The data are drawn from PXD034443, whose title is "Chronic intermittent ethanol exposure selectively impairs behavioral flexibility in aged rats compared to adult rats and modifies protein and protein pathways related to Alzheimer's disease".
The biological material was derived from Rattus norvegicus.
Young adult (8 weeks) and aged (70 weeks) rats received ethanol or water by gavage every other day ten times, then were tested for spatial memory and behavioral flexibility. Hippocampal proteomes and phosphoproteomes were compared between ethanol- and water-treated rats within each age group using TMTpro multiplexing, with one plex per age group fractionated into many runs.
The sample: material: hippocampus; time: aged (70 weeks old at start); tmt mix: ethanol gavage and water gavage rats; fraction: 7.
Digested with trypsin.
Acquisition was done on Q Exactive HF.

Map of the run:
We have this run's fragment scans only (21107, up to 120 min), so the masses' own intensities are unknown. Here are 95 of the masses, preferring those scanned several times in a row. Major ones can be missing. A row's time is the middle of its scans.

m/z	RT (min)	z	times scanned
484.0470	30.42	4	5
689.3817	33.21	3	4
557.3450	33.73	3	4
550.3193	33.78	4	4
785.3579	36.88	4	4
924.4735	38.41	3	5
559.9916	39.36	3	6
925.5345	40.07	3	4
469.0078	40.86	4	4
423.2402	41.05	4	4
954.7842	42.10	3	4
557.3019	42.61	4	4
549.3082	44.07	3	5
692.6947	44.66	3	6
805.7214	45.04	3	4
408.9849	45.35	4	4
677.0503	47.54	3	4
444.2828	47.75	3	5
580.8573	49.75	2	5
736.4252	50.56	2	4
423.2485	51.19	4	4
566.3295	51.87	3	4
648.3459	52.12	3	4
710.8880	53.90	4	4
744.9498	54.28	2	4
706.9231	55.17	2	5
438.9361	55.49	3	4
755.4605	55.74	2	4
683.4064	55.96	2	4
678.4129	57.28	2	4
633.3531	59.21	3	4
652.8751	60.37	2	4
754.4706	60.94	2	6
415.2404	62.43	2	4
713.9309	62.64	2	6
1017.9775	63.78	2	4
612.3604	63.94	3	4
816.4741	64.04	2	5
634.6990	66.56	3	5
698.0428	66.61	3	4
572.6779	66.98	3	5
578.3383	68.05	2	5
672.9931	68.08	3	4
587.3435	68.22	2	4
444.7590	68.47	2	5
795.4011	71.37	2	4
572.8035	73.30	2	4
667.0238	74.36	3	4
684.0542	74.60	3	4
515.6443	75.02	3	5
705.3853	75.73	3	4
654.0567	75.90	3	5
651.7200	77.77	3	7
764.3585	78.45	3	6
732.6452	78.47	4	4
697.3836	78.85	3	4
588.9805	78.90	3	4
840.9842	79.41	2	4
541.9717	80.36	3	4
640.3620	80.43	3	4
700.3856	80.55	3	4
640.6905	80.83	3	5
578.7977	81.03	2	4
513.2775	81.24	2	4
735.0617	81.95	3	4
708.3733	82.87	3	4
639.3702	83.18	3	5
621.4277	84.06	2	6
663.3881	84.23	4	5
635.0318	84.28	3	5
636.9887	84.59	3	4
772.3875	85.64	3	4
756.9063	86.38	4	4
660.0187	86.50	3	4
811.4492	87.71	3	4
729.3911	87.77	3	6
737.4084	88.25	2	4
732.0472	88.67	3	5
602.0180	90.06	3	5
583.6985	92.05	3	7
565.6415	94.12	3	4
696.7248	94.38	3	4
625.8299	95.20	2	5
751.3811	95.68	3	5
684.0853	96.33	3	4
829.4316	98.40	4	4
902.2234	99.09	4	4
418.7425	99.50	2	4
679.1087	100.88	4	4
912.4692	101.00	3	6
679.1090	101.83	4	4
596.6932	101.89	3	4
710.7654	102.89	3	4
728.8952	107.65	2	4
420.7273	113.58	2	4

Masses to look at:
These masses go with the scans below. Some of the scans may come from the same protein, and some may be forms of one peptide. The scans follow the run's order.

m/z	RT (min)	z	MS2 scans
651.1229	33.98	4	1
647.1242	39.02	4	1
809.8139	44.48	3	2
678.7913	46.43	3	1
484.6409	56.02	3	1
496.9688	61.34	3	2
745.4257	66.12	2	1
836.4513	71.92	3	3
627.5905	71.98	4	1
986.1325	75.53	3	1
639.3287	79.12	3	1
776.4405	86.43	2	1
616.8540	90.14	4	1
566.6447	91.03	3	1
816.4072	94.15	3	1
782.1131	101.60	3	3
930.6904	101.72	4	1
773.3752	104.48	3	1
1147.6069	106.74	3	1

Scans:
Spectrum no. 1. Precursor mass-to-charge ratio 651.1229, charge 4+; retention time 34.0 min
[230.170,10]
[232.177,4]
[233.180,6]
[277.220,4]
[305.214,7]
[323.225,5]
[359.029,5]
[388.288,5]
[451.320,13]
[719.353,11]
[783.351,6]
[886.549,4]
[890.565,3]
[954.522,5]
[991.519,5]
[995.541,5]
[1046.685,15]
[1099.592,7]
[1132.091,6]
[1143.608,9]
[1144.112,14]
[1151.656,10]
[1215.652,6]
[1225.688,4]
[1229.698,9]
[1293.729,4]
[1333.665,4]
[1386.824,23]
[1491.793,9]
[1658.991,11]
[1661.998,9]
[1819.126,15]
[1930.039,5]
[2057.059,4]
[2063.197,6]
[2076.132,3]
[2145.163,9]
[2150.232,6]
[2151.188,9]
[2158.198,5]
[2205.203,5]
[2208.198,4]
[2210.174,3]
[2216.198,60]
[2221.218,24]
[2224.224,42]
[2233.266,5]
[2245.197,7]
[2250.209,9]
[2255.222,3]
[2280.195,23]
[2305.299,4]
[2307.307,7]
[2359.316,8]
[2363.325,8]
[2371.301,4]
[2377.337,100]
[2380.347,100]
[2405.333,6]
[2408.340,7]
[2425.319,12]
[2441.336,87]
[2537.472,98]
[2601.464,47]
Likeliest peptide: [+304.2071]-M[+15.9949]SEDK[+304.2071]PQDYK[+304.2071]K[+304.2071]
How sure: very likely, 90%
Could also be: none in contention
Assignments: 305.214: cleaved tag; 451.320: y1; 719.353: b4-CH4SO; 783.351: b4; 1046.685: y3; 1151.656: b5-CH4SO; 1215.652: b5; 1386.824: y6; 1491.793: b8-CH4SO; 1819.126: y7; 2063.197: y9; 2150.232: y10; 2601.464: prec

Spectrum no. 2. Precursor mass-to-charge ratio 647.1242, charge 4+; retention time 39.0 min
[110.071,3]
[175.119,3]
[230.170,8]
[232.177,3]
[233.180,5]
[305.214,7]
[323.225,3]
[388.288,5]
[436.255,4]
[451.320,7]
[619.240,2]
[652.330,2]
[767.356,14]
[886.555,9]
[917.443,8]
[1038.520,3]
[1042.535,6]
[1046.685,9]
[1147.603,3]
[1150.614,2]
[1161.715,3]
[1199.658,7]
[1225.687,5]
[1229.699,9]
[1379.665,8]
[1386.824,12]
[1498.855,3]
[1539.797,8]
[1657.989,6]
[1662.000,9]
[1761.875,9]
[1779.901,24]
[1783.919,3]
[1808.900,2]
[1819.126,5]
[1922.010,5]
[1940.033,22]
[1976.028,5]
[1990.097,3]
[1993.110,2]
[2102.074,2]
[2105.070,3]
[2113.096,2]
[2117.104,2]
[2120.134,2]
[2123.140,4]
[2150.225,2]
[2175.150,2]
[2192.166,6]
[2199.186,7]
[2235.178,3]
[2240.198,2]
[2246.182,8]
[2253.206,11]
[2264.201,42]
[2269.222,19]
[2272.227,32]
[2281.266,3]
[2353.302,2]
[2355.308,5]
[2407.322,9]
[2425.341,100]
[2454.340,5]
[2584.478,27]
Against scan 1, the neutral mass is about 15.99 Da lighter. Shared peaks include scan 1's y1, y3, y6, y7 and y10. Shifted by that mass: scan 1's b4 to 767.356, b5 to 1199.658.
Likeliest peptide: [+304.2071]-MSEDK[+304.2071]PQDYK[+304.2071]K[+304.2071]
How sure: very likely, 90%
Could also be: none in contention
Assignments: 305.214: cleaved tag; 436.255: b1; 451.320: y1; 652.330: b3; 767.356: b4; 1046.685: y3; 1161.715: y4; 1199.658: b5; 1386.824: y6; 1539.797: b8; 1819.126: y7; 2150.225: y10

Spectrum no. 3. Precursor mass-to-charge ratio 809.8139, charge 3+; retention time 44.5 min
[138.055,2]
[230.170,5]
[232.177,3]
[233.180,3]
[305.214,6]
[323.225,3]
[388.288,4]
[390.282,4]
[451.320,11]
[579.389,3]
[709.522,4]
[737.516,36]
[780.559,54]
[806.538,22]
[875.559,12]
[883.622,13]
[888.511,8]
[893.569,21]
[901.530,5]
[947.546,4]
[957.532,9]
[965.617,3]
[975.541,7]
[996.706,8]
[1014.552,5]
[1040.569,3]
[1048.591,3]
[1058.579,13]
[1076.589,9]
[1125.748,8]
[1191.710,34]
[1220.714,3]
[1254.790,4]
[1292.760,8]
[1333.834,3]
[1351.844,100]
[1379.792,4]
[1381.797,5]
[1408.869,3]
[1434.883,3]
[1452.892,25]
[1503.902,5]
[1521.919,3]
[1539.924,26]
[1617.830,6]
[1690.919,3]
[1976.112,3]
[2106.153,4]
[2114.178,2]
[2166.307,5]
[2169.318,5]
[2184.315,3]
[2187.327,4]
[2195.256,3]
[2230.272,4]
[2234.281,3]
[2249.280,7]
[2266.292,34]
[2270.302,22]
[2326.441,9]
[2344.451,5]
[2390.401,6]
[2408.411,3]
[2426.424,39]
Likeliest peptide: [+304.2071]-K[+304.2071]C[+47.9847]STPEEIK[+304.2071]K[+304.2071]
How sure: very likely, 90%
Could also be: none in contention
Assignments: 305.214: cleaved tag; 451.320: y1; 709.522: a1; 737.516: b1; 883.622: y2; 888.511: b2; 901.530: internal PEEIK[+304.2071]; 947.546: a3; 957.532: b3-H2O; 975.541: b3; 996.706: y3; 1048.591: a4; 1058.579: b4-H2O; 1076.589: b4; 1125.748: y4; 1254.790: y5; 1333.834: y6-H2O; 1351.844: y6; 1434.883: y7-H2O; 1452.892: y7; 1521.919: y8-H2O; 1539.924: y8; 1690.919: y9

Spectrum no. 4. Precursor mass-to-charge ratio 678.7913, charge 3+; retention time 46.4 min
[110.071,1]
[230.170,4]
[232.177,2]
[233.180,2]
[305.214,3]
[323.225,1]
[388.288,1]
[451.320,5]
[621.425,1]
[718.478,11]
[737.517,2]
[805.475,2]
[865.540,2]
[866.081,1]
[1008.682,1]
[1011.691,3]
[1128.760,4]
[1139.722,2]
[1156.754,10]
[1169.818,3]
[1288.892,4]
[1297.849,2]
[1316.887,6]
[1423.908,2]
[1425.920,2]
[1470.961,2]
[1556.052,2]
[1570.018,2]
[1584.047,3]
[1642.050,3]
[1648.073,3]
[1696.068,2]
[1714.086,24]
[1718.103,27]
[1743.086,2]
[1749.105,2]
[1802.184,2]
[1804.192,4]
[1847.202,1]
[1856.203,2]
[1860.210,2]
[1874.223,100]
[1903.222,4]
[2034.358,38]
Likeliest peptide: [+304.2071]-K[+304.2071]K[+304.2071]FPGIK[+304.2071]
How sure: very likely, 90%
Could also be: none in contention
Assignments: 305.214: cleaved tag; 451.320: y1; 621.425: y3; 718.478: y4; 737.517: b1; 865.540: y5; 1169.818: b2; 1288.892: a3; 1297.849: y6; 1316.887: b3; 1470.961: b5; 1556.052: a6; 1584.047: b6; 2034.358: prec

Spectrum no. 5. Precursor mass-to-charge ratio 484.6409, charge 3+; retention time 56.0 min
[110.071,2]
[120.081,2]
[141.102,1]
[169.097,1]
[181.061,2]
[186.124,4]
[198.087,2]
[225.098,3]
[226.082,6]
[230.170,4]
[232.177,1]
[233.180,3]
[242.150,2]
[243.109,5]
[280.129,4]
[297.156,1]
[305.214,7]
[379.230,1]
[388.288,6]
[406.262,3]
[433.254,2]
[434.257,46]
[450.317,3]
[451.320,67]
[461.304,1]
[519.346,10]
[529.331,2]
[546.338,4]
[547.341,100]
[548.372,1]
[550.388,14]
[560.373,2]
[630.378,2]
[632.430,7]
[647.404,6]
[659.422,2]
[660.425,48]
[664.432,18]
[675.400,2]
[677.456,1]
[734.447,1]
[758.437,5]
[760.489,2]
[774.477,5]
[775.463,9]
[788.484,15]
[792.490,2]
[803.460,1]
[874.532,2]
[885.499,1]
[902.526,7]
Likeliest peptide: [+304.2071]-ELIQNVK[+304.2071]
How sure: near certain, 99%
Could also be: none in contention
Assignments: 242.150: internal IQ; 243.109: internal QN; 305.214: cleaved tag; 406.262: a1; 434.257: b1; 451.320: y1; 519.346: a2; 529.331: b2-H2O; 547.341: b2; 550.388: y2; 632.430: a3; 647.404: y3-NH3; 660.425: b3; 664.432: y3; 760.489: a4; 774.477: y4-H2O; 775.463: y4-NH3; 788.484: b4; 792.490: y4; 874.532: a5; 885.499: b5-NH3; 902.526: b5

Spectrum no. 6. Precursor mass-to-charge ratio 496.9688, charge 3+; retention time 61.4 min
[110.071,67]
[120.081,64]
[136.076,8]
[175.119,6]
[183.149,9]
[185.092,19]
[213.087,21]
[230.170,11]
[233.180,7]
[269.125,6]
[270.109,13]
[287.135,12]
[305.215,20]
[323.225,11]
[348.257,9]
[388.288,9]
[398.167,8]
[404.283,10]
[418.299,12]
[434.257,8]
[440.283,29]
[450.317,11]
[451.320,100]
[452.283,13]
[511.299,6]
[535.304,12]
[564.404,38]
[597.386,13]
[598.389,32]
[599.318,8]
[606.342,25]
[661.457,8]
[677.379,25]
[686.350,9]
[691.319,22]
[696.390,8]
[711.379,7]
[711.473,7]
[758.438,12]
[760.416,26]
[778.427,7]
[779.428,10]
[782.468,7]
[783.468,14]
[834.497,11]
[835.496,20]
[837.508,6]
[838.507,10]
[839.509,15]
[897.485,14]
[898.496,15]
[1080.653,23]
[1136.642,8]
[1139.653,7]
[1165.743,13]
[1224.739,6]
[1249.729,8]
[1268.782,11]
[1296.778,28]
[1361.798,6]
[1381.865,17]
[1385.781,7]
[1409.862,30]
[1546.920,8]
Likeliest peptide: [+304.2071]-ETAATFLK[+304.2071]
How sure: near certain, 99%
Could also be: none in contention
Assignments: 120.081: F immonium; 305.215: cleaved tag; 434.257: b1; 451.320: y1; 535.304: b2; 564.404: y2; 606.342: b3; 677.379: b4; 711.473: y3; 760.416: b5-H2O; 778.427: b5

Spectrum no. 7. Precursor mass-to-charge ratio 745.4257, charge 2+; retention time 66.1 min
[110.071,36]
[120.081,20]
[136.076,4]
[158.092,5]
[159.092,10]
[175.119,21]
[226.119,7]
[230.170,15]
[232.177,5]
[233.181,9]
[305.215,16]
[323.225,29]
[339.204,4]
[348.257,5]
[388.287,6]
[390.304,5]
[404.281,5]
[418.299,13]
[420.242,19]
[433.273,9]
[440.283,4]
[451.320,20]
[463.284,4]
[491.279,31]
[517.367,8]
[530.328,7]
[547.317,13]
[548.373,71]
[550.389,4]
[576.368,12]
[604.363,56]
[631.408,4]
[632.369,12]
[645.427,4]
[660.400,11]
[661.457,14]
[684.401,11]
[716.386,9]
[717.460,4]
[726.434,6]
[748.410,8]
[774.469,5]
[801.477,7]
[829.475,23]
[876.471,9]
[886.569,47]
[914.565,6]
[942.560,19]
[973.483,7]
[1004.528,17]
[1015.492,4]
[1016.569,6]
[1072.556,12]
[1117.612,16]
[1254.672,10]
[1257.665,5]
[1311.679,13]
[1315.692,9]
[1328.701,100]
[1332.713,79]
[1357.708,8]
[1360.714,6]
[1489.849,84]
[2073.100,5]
Likeliest peptide: [+304.2071]-LVQENQWLR
How sure: very likely, 90%
Could also be: none in contention
Assignments: 158.092: y1-NH3; 159.092: W immonium; 175.119: y1; 305.215: cleaved tag; 390.304: a1; 418.299: b1; 517.367: b2; 645.427: b3; 716.386: y5; 774.469: b4; 973.483: y7; 1016.569: b6; 1072.556: y8; 1489.849: prec

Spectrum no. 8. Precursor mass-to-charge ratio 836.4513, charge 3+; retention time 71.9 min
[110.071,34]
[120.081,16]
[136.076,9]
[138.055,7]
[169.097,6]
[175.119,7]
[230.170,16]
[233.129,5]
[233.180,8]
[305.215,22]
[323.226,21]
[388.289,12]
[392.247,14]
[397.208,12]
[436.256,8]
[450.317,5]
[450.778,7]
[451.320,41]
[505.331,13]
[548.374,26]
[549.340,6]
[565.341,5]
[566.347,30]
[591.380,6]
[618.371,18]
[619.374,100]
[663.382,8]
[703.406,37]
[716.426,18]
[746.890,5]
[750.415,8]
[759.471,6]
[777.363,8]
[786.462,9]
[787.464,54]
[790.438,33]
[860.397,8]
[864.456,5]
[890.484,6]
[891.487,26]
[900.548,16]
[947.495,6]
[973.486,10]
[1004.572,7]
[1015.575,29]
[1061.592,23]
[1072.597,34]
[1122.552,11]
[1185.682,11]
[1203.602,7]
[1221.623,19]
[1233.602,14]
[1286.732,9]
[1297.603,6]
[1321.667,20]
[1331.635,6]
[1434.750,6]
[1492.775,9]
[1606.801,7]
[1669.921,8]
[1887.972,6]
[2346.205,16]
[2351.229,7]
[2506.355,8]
Likeliest peptide: [+304.2071]-SLNPALDGLTC[+57.0215]GLTSHDK[+304.2071]
How sure: near certain, 99%
Could also be: none in contention
Assignments: 110.071: H immonium; 169.097: internal PA; 305.215: cleaved tag; 392.247: b1; 397.208: internal PALD; 451.320: y1; 505.331: b2; 566.347: y2; 591.380: a3; 619.374: b3; 703.406: y3; 716.426: b4; 746.890: y11^2; 759.471: a5; 787.464: b5; 790.438: y4; 891.487: y5; 900.548: b6; 1004.572: y6; 1015.575: b7; 1061.592: y7; 1072.597: b8; 1185.682: b9; 1203.602: y8-H2O; 1221.623: y8; 1286.732: b10; 1492.775: y11

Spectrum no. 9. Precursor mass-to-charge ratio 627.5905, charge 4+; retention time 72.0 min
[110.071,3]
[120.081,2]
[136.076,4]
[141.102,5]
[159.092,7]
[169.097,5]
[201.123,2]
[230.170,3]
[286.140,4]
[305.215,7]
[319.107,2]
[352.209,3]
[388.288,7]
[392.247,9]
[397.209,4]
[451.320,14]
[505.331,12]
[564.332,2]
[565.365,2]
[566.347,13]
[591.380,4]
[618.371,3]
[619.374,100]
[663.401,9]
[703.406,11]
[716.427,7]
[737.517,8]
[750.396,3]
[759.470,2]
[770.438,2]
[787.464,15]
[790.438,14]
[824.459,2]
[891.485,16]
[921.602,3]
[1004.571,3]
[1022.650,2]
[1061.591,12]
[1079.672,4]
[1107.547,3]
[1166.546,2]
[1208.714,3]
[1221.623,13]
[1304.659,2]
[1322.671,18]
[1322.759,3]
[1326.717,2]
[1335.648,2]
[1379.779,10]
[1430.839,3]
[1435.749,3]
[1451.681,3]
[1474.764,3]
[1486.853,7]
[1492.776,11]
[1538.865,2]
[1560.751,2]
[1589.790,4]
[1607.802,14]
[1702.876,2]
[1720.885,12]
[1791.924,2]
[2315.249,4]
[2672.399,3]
Same neutral mass as scan 8, at another charge and at about the same time. Shared peaks include scan 8's y2, y3, y4, y5, y6, y7, y8 and y11.
Likeliest peptide: [+304.2071]-SLNPALDGLTC[+57.0215]GLTSHDK[+304.2071]
How sure: near certain, 99%
Could also be: none in contention
Assignments: 110.071: H immonium; 141.102: internal PA-CO; 169.097: internal PA; 286.140: internal LDG; 305.215: cleaved tag; 319.107: internal TC[+57.0215]G; 352.209: y3^2; 392.247: b1; 397.209: internal PALD; 451.320: y1; 505.331: b2; 566.347: y2; 591.380: a3; 619.374: b3; 703.406: y3; 716.427: b4; 759.470: a5; 770.438: b5-NH3; 787.464: b5; 790.438: y4; 891.485: y5; 1004.571: y6; 1061.591: y7; 1221.623: y8; 1304.659: y9-H2O; 1322.671: y9; 1435.749: y10; 1474.764: y11-H2O; 1492.776: y11; 1589.790: y12-H2O; 1607.802: y12; 1702.876: y13-H2O; 1720.885: y13; 1791.924: y14

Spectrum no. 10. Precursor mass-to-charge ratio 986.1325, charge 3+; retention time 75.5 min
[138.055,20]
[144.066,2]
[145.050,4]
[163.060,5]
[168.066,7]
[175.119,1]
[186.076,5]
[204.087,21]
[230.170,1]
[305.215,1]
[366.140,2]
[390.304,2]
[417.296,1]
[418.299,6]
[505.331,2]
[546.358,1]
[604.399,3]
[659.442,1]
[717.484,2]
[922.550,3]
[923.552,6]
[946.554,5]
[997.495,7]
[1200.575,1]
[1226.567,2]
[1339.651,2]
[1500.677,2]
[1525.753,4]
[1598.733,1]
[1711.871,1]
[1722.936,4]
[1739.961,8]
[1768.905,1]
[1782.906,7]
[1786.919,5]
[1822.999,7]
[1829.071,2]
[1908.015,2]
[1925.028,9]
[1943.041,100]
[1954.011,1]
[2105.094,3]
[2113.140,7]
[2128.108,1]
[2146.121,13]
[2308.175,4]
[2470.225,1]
Likeliest peptide: [+304.2071]-ISVLNDGTLN[+1216.4229]FSR
How sure: very likely, 90%
Could also be: none in contention
Assignments: 138.055: HexNAc fragment; 144.066: HexNAc fragment; 168.066: HexNAc-2H2O; 175.119: y1; 186.076: HexNAc-H2O; 204.087: HexNAc; 305.215: cleaved tag; 366.140: HexHexNAc; 390.304: a1; 418.299: b1; 505.331: b2; 604.399: b3; 717.484: b4; 946.554: b6; 1739.961: Y0; 1943.041: Y1; 2146.121: Y2; 2308.175: Y3; 2470.225: Y4

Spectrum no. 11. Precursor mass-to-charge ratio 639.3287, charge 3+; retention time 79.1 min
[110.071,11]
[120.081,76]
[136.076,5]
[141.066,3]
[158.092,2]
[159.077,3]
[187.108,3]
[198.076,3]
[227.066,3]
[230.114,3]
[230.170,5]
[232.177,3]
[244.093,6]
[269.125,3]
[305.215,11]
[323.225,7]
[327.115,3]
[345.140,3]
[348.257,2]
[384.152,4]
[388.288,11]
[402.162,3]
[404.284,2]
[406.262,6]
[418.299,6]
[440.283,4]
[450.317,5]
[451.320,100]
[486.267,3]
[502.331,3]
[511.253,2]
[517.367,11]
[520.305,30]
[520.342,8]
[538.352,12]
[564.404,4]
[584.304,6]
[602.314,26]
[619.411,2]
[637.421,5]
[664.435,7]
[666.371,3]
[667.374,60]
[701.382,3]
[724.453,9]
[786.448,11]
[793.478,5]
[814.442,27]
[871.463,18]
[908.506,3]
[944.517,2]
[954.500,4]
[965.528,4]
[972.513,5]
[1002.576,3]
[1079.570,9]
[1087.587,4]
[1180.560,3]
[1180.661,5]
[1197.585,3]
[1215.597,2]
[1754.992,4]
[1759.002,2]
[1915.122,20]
Likeliest peptide: [+304.2071]-TNFFGTQDVC[+47.9847]K[+304.2071]
How sure: very likely, 90%
Could also be: none in contention
Assignments: 120.081: F immonium; 141.066: internal GT-H2O; 159.077: internal GT; 230.114: internal TQ; 244.093: internal QD; 305.215: cleaved tag; 345.140: internal TQD; 402.162: internal GTQD; 406.262: b1; 451.320: y1; 520.305: b2; 584.304: y2-H2O; 602.314: y2; 667.374: b3; 701.382: y3; 786.448: a4; 814.442: b4; 871.463: b5; 944.517: a6; 954.500: b6-H2O; 972.513: b6; 1197.585: b8-H2O; 1215.597: b8

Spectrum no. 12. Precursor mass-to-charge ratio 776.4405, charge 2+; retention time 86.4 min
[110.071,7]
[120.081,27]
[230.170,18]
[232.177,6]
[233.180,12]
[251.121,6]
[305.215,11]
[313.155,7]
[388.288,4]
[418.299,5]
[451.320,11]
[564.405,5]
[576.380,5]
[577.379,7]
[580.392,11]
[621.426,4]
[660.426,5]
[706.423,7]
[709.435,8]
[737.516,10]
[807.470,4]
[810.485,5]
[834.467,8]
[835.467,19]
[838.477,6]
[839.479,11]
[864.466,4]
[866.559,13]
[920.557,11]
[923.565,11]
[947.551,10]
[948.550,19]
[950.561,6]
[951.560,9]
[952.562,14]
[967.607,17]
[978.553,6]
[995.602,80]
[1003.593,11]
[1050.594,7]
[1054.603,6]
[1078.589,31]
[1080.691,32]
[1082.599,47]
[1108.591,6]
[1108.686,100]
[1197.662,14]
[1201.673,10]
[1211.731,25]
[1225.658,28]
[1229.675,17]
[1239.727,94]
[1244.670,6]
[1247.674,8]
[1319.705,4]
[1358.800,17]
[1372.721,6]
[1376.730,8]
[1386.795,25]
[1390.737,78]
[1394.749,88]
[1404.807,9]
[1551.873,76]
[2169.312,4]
Likeliest peptide: [+304.2071]-K[+304.2071]EELMFF
How sure: very likely, 95%
Could also be: none in contention
Assignments: 120.081: F immonium; 305.215: cleaved tag; 313.155: y2; 737.516: b1; 866.559: b2; 967.607: a3; 995.602: b3; 1080.691: a4; 1108.686: b4; 1211.731: a5; 1239.727: b5; 1358.800: a6; 1386.795: b6; 1551.873: prec

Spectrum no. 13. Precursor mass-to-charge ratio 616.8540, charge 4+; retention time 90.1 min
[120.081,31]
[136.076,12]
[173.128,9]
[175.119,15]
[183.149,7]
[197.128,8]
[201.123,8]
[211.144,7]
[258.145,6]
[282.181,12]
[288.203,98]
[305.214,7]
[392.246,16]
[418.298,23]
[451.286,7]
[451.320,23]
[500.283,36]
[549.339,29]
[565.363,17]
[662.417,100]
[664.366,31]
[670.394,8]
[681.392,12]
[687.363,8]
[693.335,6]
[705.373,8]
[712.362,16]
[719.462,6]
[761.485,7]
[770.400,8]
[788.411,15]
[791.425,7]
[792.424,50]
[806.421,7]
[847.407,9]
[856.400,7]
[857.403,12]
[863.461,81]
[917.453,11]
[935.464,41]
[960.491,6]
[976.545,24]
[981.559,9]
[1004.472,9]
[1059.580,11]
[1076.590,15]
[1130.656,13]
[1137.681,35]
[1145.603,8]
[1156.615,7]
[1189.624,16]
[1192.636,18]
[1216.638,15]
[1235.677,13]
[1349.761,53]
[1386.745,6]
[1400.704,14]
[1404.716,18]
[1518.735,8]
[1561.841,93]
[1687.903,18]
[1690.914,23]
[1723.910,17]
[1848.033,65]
Likeliest peptide: [+304.2071]-SPESTEPLALGAFVVPNK[+304.2071]
How sure: near certain, 99%
Could also be: none in contention
Assignments: 120.081: F immonium; 282.181: internal PLA; 305.214: cleaved tag; 392.246: b1; 451.320: y1; 565.363: y2; 662.417: y3; 687.363: b4-H2O; 705.373: b4; 761.485: y4; 788.411: b5-H2O; 806.421: b5; 917.453: b6-H2O; 935.464: b6; 1145.603: b8; 1216.638: b9; 1386.745: b11

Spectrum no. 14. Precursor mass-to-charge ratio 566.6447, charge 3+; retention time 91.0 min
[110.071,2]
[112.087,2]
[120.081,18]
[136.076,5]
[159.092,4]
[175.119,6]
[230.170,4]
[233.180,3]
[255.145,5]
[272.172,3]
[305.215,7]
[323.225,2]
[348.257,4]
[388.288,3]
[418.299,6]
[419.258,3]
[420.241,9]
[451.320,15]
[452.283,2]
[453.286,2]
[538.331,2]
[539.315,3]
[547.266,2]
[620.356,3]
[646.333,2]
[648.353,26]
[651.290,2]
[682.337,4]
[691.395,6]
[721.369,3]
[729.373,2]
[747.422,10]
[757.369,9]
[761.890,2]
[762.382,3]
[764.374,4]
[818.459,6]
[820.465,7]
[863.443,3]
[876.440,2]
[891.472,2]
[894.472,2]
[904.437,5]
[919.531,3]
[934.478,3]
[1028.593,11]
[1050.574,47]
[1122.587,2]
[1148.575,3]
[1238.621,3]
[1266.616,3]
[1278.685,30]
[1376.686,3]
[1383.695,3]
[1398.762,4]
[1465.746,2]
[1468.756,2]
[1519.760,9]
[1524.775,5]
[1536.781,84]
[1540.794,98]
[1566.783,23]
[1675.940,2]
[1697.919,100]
Likeliest peptide: no confident match

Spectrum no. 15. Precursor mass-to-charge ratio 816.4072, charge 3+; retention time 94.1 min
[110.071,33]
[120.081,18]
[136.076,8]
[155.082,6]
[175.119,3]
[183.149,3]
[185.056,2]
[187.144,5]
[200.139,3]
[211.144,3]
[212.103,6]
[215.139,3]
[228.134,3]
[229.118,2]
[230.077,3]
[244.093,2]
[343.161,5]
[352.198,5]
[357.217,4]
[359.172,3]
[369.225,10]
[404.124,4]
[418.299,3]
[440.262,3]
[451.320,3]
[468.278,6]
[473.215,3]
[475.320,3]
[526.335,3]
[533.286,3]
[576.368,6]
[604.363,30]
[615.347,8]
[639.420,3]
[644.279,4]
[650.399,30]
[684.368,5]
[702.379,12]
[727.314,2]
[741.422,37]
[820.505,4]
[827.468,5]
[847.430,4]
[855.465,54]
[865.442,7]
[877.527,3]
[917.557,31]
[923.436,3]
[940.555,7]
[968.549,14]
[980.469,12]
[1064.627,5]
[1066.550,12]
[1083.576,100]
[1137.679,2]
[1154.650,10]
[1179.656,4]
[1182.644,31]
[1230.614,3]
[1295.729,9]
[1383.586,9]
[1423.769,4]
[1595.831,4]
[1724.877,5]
Likeliest peptide: [+304.2071]-YFSYDC[+57.0215]GADFPGIPLAPPR
How sure: near certain, 99%
Could also be: none in contention
Assignments: 120.081: F immonium; 136.076: Y immonium; 175.119: y1; 244.093: internal GAD; 352.198: y3-NH3; 369.225: y3; 404.124: internal DC[+57.0215]GA; 440.262: y4; 468.278: b1; 615.347: b2; 650.399: y6; 684.368: b3-H2O; 702.379: b3; 820.505: y8; 847.430: b4-H2O; 865.442: b4; 917.557: y9; 980.469: b5; 1064.627: y10; 1179.656: y11; 1383.586: b9

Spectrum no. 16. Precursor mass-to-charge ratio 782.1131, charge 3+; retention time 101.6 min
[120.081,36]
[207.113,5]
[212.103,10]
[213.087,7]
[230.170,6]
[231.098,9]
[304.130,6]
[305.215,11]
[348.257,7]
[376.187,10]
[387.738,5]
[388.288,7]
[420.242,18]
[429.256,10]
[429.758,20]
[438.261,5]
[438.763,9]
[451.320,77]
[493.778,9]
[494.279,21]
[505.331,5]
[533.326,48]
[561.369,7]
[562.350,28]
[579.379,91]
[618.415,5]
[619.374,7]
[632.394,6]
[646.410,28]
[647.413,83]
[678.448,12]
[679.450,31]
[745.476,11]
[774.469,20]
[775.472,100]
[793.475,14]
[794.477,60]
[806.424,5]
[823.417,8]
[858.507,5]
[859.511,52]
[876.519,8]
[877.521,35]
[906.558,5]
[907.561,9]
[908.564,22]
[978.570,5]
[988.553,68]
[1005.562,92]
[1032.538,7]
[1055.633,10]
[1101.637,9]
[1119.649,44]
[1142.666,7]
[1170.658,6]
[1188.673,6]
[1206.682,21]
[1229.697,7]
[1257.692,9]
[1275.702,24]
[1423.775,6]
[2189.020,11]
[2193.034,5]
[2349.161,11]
Likeliest peptide: [+304.2071]-DLLQTELSSFLDVQK[+304.2071]
How sure: near certain, 99%
Could also be: none in contention
Assignments: 120.081: F immonium; 305.215: cleaved tag; 376.187: internal FLD; 420.242: b1; 451.320: y1; 505.331: a2; 533.326: b2; 561.369: y2-H2O; 562.350: y2-NH3; 579.379: y2; 618.415: a3; 646.410: b3; 678.448: y3; 774.469: b4; 775.472: y4-H2O; 793.475: y4; 906.558: y5

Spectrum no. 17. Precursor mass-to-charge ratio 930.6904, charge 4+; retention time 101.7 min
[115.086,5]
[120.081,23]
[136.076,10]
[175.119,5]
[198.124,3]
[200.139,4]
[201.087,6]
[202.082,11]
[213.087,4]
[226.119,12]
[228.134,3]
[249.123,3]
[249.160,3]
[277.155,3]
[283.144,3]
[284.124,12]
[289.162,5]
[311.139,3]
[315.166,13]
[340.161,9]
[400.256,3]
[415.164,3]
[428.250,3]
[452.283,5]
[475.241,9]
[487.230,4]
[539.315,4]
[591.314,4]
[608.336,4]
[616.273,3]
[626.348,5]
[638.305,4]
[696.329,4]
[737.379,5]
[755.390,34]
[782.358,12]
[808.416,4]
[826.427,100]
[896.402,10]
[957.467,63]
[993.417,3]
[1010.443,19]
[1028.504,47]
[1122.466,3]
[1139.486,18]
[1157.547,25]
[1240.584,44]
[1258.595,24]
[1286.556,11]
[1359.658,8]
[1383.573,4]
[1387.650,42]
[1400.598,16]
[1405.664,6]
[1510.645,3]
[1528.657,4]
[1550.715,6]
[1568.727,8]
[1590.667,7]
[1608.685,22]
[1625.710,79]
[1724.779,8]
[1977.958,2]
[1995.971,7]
Likeliest peptide: [+304.2071]-FSSEAMAETFYLSNIVPQNFENNSGYWNR
How sure: near certain, 99%
Could also be: none in contention
Assignments: 120.081: F immonium; 136.076: Y immonium; 175.119: y1; 198.124: internal PQ-CO; 200.139: internal NI-CO; 201.087: internal EA; 202.082: internal SN; 226.119: internal PQ; 228.134: internal NI; 249.123: internal TF; 249.160: internal YL-CO; 277.155: internal YL; 289.162: y2; 311.139: y4-NH3^2; 315.166: internal LSN; 340.161: internal PQN; 428.250: internal LSNI; 452.283: b1; 475.241: y3; 487.230: internal PQNF; 539.315: b2; 608.336: b3-H2O; 616.273: internal PQNFE; 626.348: b3; 638.305: y4; 737.379: b4-H2O; 755.390: b4; 782.358: y6; 808.416: b5-H2O; 826.427: b5; 896.402: y7; 957.467: b6; 993.417: y8-NH3; 1010.443: y8; 1028.504: b7; 1122.466: y9-NH3; 1139.486: y9; 1157.547: b8; 1240.584: b9-H2O; 1258.595: b9; 1286.556: y10; 1383.573: y11-NH3; 1387.650: b10-H2O; 1400.598: y11; 1405.664: b10; 1510.645: y12-H2O; 1528.657: y12; 1550.715: b11-H2O; 1568.727: b11; 1608.685: y13-NH3; 1625.710: y13; 1724.779: y14; 1977.958: b15-H2O; 1995.971: b15

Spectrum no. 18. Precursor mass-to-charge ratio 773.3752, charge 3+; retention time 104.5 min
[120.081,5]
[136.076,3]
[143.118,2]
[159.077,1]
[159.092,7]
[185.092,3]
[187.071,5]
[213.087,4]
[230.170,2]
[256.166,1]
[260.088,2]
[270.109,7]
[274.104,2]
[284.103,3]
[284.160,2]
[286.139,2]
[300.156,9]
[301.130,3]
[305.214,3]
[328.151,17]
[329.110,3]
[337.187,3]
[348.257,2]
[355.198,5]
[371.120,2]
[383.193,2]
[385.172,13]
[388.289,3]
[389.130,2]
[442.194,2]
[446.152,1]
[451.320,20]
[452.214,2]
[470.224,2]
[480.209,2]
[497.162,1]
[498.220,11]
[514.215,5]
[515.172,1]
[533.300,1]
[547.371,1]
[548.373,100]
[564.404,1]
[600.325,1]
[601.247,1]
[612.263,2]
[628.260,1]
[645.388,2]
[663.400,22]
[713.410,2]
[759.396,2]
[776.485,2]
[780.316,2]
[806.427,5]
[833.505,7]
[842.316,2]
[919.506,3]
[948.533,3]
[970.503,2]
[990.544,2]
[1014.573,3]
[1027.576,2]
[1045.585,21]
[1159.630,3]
Likeliest peptide: unassigned

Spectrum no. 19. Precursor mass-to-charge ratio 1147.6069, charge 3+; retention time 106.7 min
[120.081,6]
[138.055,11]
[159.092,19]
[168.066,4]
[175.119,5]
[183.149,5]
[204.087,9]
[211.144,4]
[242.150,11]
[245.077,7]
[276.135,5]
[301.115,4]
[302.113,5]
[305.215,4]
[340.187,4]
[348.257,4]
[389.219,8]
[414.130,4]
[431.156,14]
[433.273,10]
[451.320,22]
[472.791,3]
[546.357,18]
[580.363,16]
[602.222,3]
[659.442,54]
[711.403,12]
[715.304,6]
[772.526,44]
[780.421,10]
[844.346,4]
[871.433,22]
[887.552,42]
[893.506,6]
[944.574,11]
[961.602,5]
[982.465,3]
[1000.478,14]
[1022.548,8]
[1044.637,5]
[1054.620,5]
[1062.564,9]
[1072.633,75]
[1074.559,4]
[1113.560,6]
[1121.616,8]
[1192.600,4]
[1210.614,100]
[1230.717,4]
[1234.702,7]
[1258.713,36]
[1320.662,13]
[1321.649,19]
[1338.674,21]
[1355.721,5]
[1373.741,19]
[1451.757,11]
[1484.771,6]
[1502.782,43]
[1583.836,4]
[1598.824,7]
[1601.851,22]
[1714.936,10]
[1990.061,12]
Likeliest peptide: [+304.2071]-QLILDGQWDEVLQFIQPLEC[+57.0215]MEK[+304.2071]
How sure: near certain, 99%
Could also be: none in contention
Assignments: 120.081: F immonium; 159.092: W immonium; 183.149: internal PL-CO; 211.144: internal PL; 242.150: internal LQ; 245.077: internal DE; 276.135: internal QF; 301.115: internal DGQ; 302.113: internal WD; 305.215: cleaved tag; 340.187: internal PLE; 389.219: internal LQF; 431.156: internal WDE; 433.273: b1; 451.320: y1; 546.357: b2; 580.363: y2; 659.442: b3; 711.403: y3; 772.526: b4; 871.433: y4; 887.552: b5; 944.574: b6; 982.465: y5-H2O; 1000.478: y5; 1044.637: a7; 1054.620: b7-H2O; 1072.633: b7; 1113.560: y6; 1192.600: y7-H2O; 1210.614: y7; 1230.717: a8; 1258.713: b8; 1320.662: y8-H2O; 1321.649: y8-NH3; 1338.674: y8; 1355.721: b9-H2O; 1373.741: b9; 1451.757: y9; 1484.771: b10-H2O; 1502.782: b10; 1583.836: b11-H2O; 1598.824: y10; 1601.851: b11; 1714.936: b12; 1990.061: b14

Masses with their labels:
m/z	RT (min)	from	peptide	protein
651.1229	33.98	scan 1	[+304.2071]-M[+15.9949]SEDK[+304.2071]PQDYK[+304.2071]K[+304.2071]	Ctnnb1
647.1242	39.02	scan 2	[+304.2071]-MSEDK[+304.2071]PQDYK[+304.2071]K[+304.2071]	Ctnnb1
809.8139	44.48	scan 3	[+304.2071]-K[+304.2071]C[+47.9847]STPEEIK[+304.2071]K[+304.2071]	Dstn
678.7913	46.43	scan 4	[+304.2071]-K[+304.2071]K[+304.2071]FPGIK[+304.2071]	Dstn
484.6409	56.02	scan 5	[+304.2071]-ELIQNVK[+304.2071]	Lamb2
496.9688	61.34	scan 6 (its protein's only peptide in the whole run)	[+304.2071]-ETAATFLK[+304.2071]	Nploc4 (rests on one peptide)
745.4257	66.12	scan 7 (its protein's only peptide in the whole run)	[+304.2071]-LVQENQWLR	Klc2 (rests on one peptide)
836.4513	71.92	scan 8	[+304.2071]-SLNPALDGLTC[+57.0215]GLTSHDK[+304.2071]	Wdr47
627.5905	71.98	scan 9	[+304.2071]-SLNPALDGLTC[+57.0215]GLTSHDK[+304.2071]	Wdr47
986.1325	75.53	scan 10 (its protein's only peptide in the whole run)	[+304.2071]-ISVLNDGTLN[+1216.4229]FSR	Lrrc4 (rests on one peptide)
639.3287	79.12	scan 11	[+304.2071]-TNFFGTQDVC[+47.9847]K[+304.2071]	Cbr1
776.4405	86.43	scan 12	[+304.2071]-K[+304.2071]EELMFF	Dstn
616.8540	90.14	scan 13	[+304.2071]-SPESTEPLALGAFVVPNK[+304.2071]	Exog
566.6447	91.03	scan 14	no label	-
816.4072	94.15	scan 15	[+304.2071]-YFSYDC[+57.0215]GADFPGIPLAPPR	Lamb2
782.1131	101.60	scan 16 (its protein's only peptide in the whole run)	[+304.2071]-DLLQTELSSFLDVQK[+304.2071]	S100a1 (rests on one peptide)
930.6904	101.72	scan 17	[+304.2071]-FSSEAMAETFYLSNIVPQNFENNSGYWNR	Exog
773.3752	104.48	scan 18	no label	-
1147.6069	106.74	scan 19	[+304.2071]-QLILDGQWDEVLQFIQPLEC[+57.0215]MEK[+304.2071]	Wdr47

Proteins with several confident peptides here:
- Scans 3, 4 and 12: 3 peptides of Destrin (Dstn, Q7M0E3). These scans cover residues 22-31, 96-102 and 126-132 of its 165 residues.
- Scans 5 and 15: 2 peptides of Laminin subunit beta-2 (Lamb2, P15800). These scans cover residues 180-198 and 1517-1523 of its 1801 residues.
- Scans 8, 9 and 19: 2 peptides of WD repeat domain 47 (Wdr47, G3V9M3). These scans cover residues 54-76 and 319-336 of its 928 residues.
- Scans 13 and 17: 2 peptides of Exo/endonuclease G (Exog, A0ABK0LY75). These scans cover residues 224-252 and 312-329 of its 443 residues.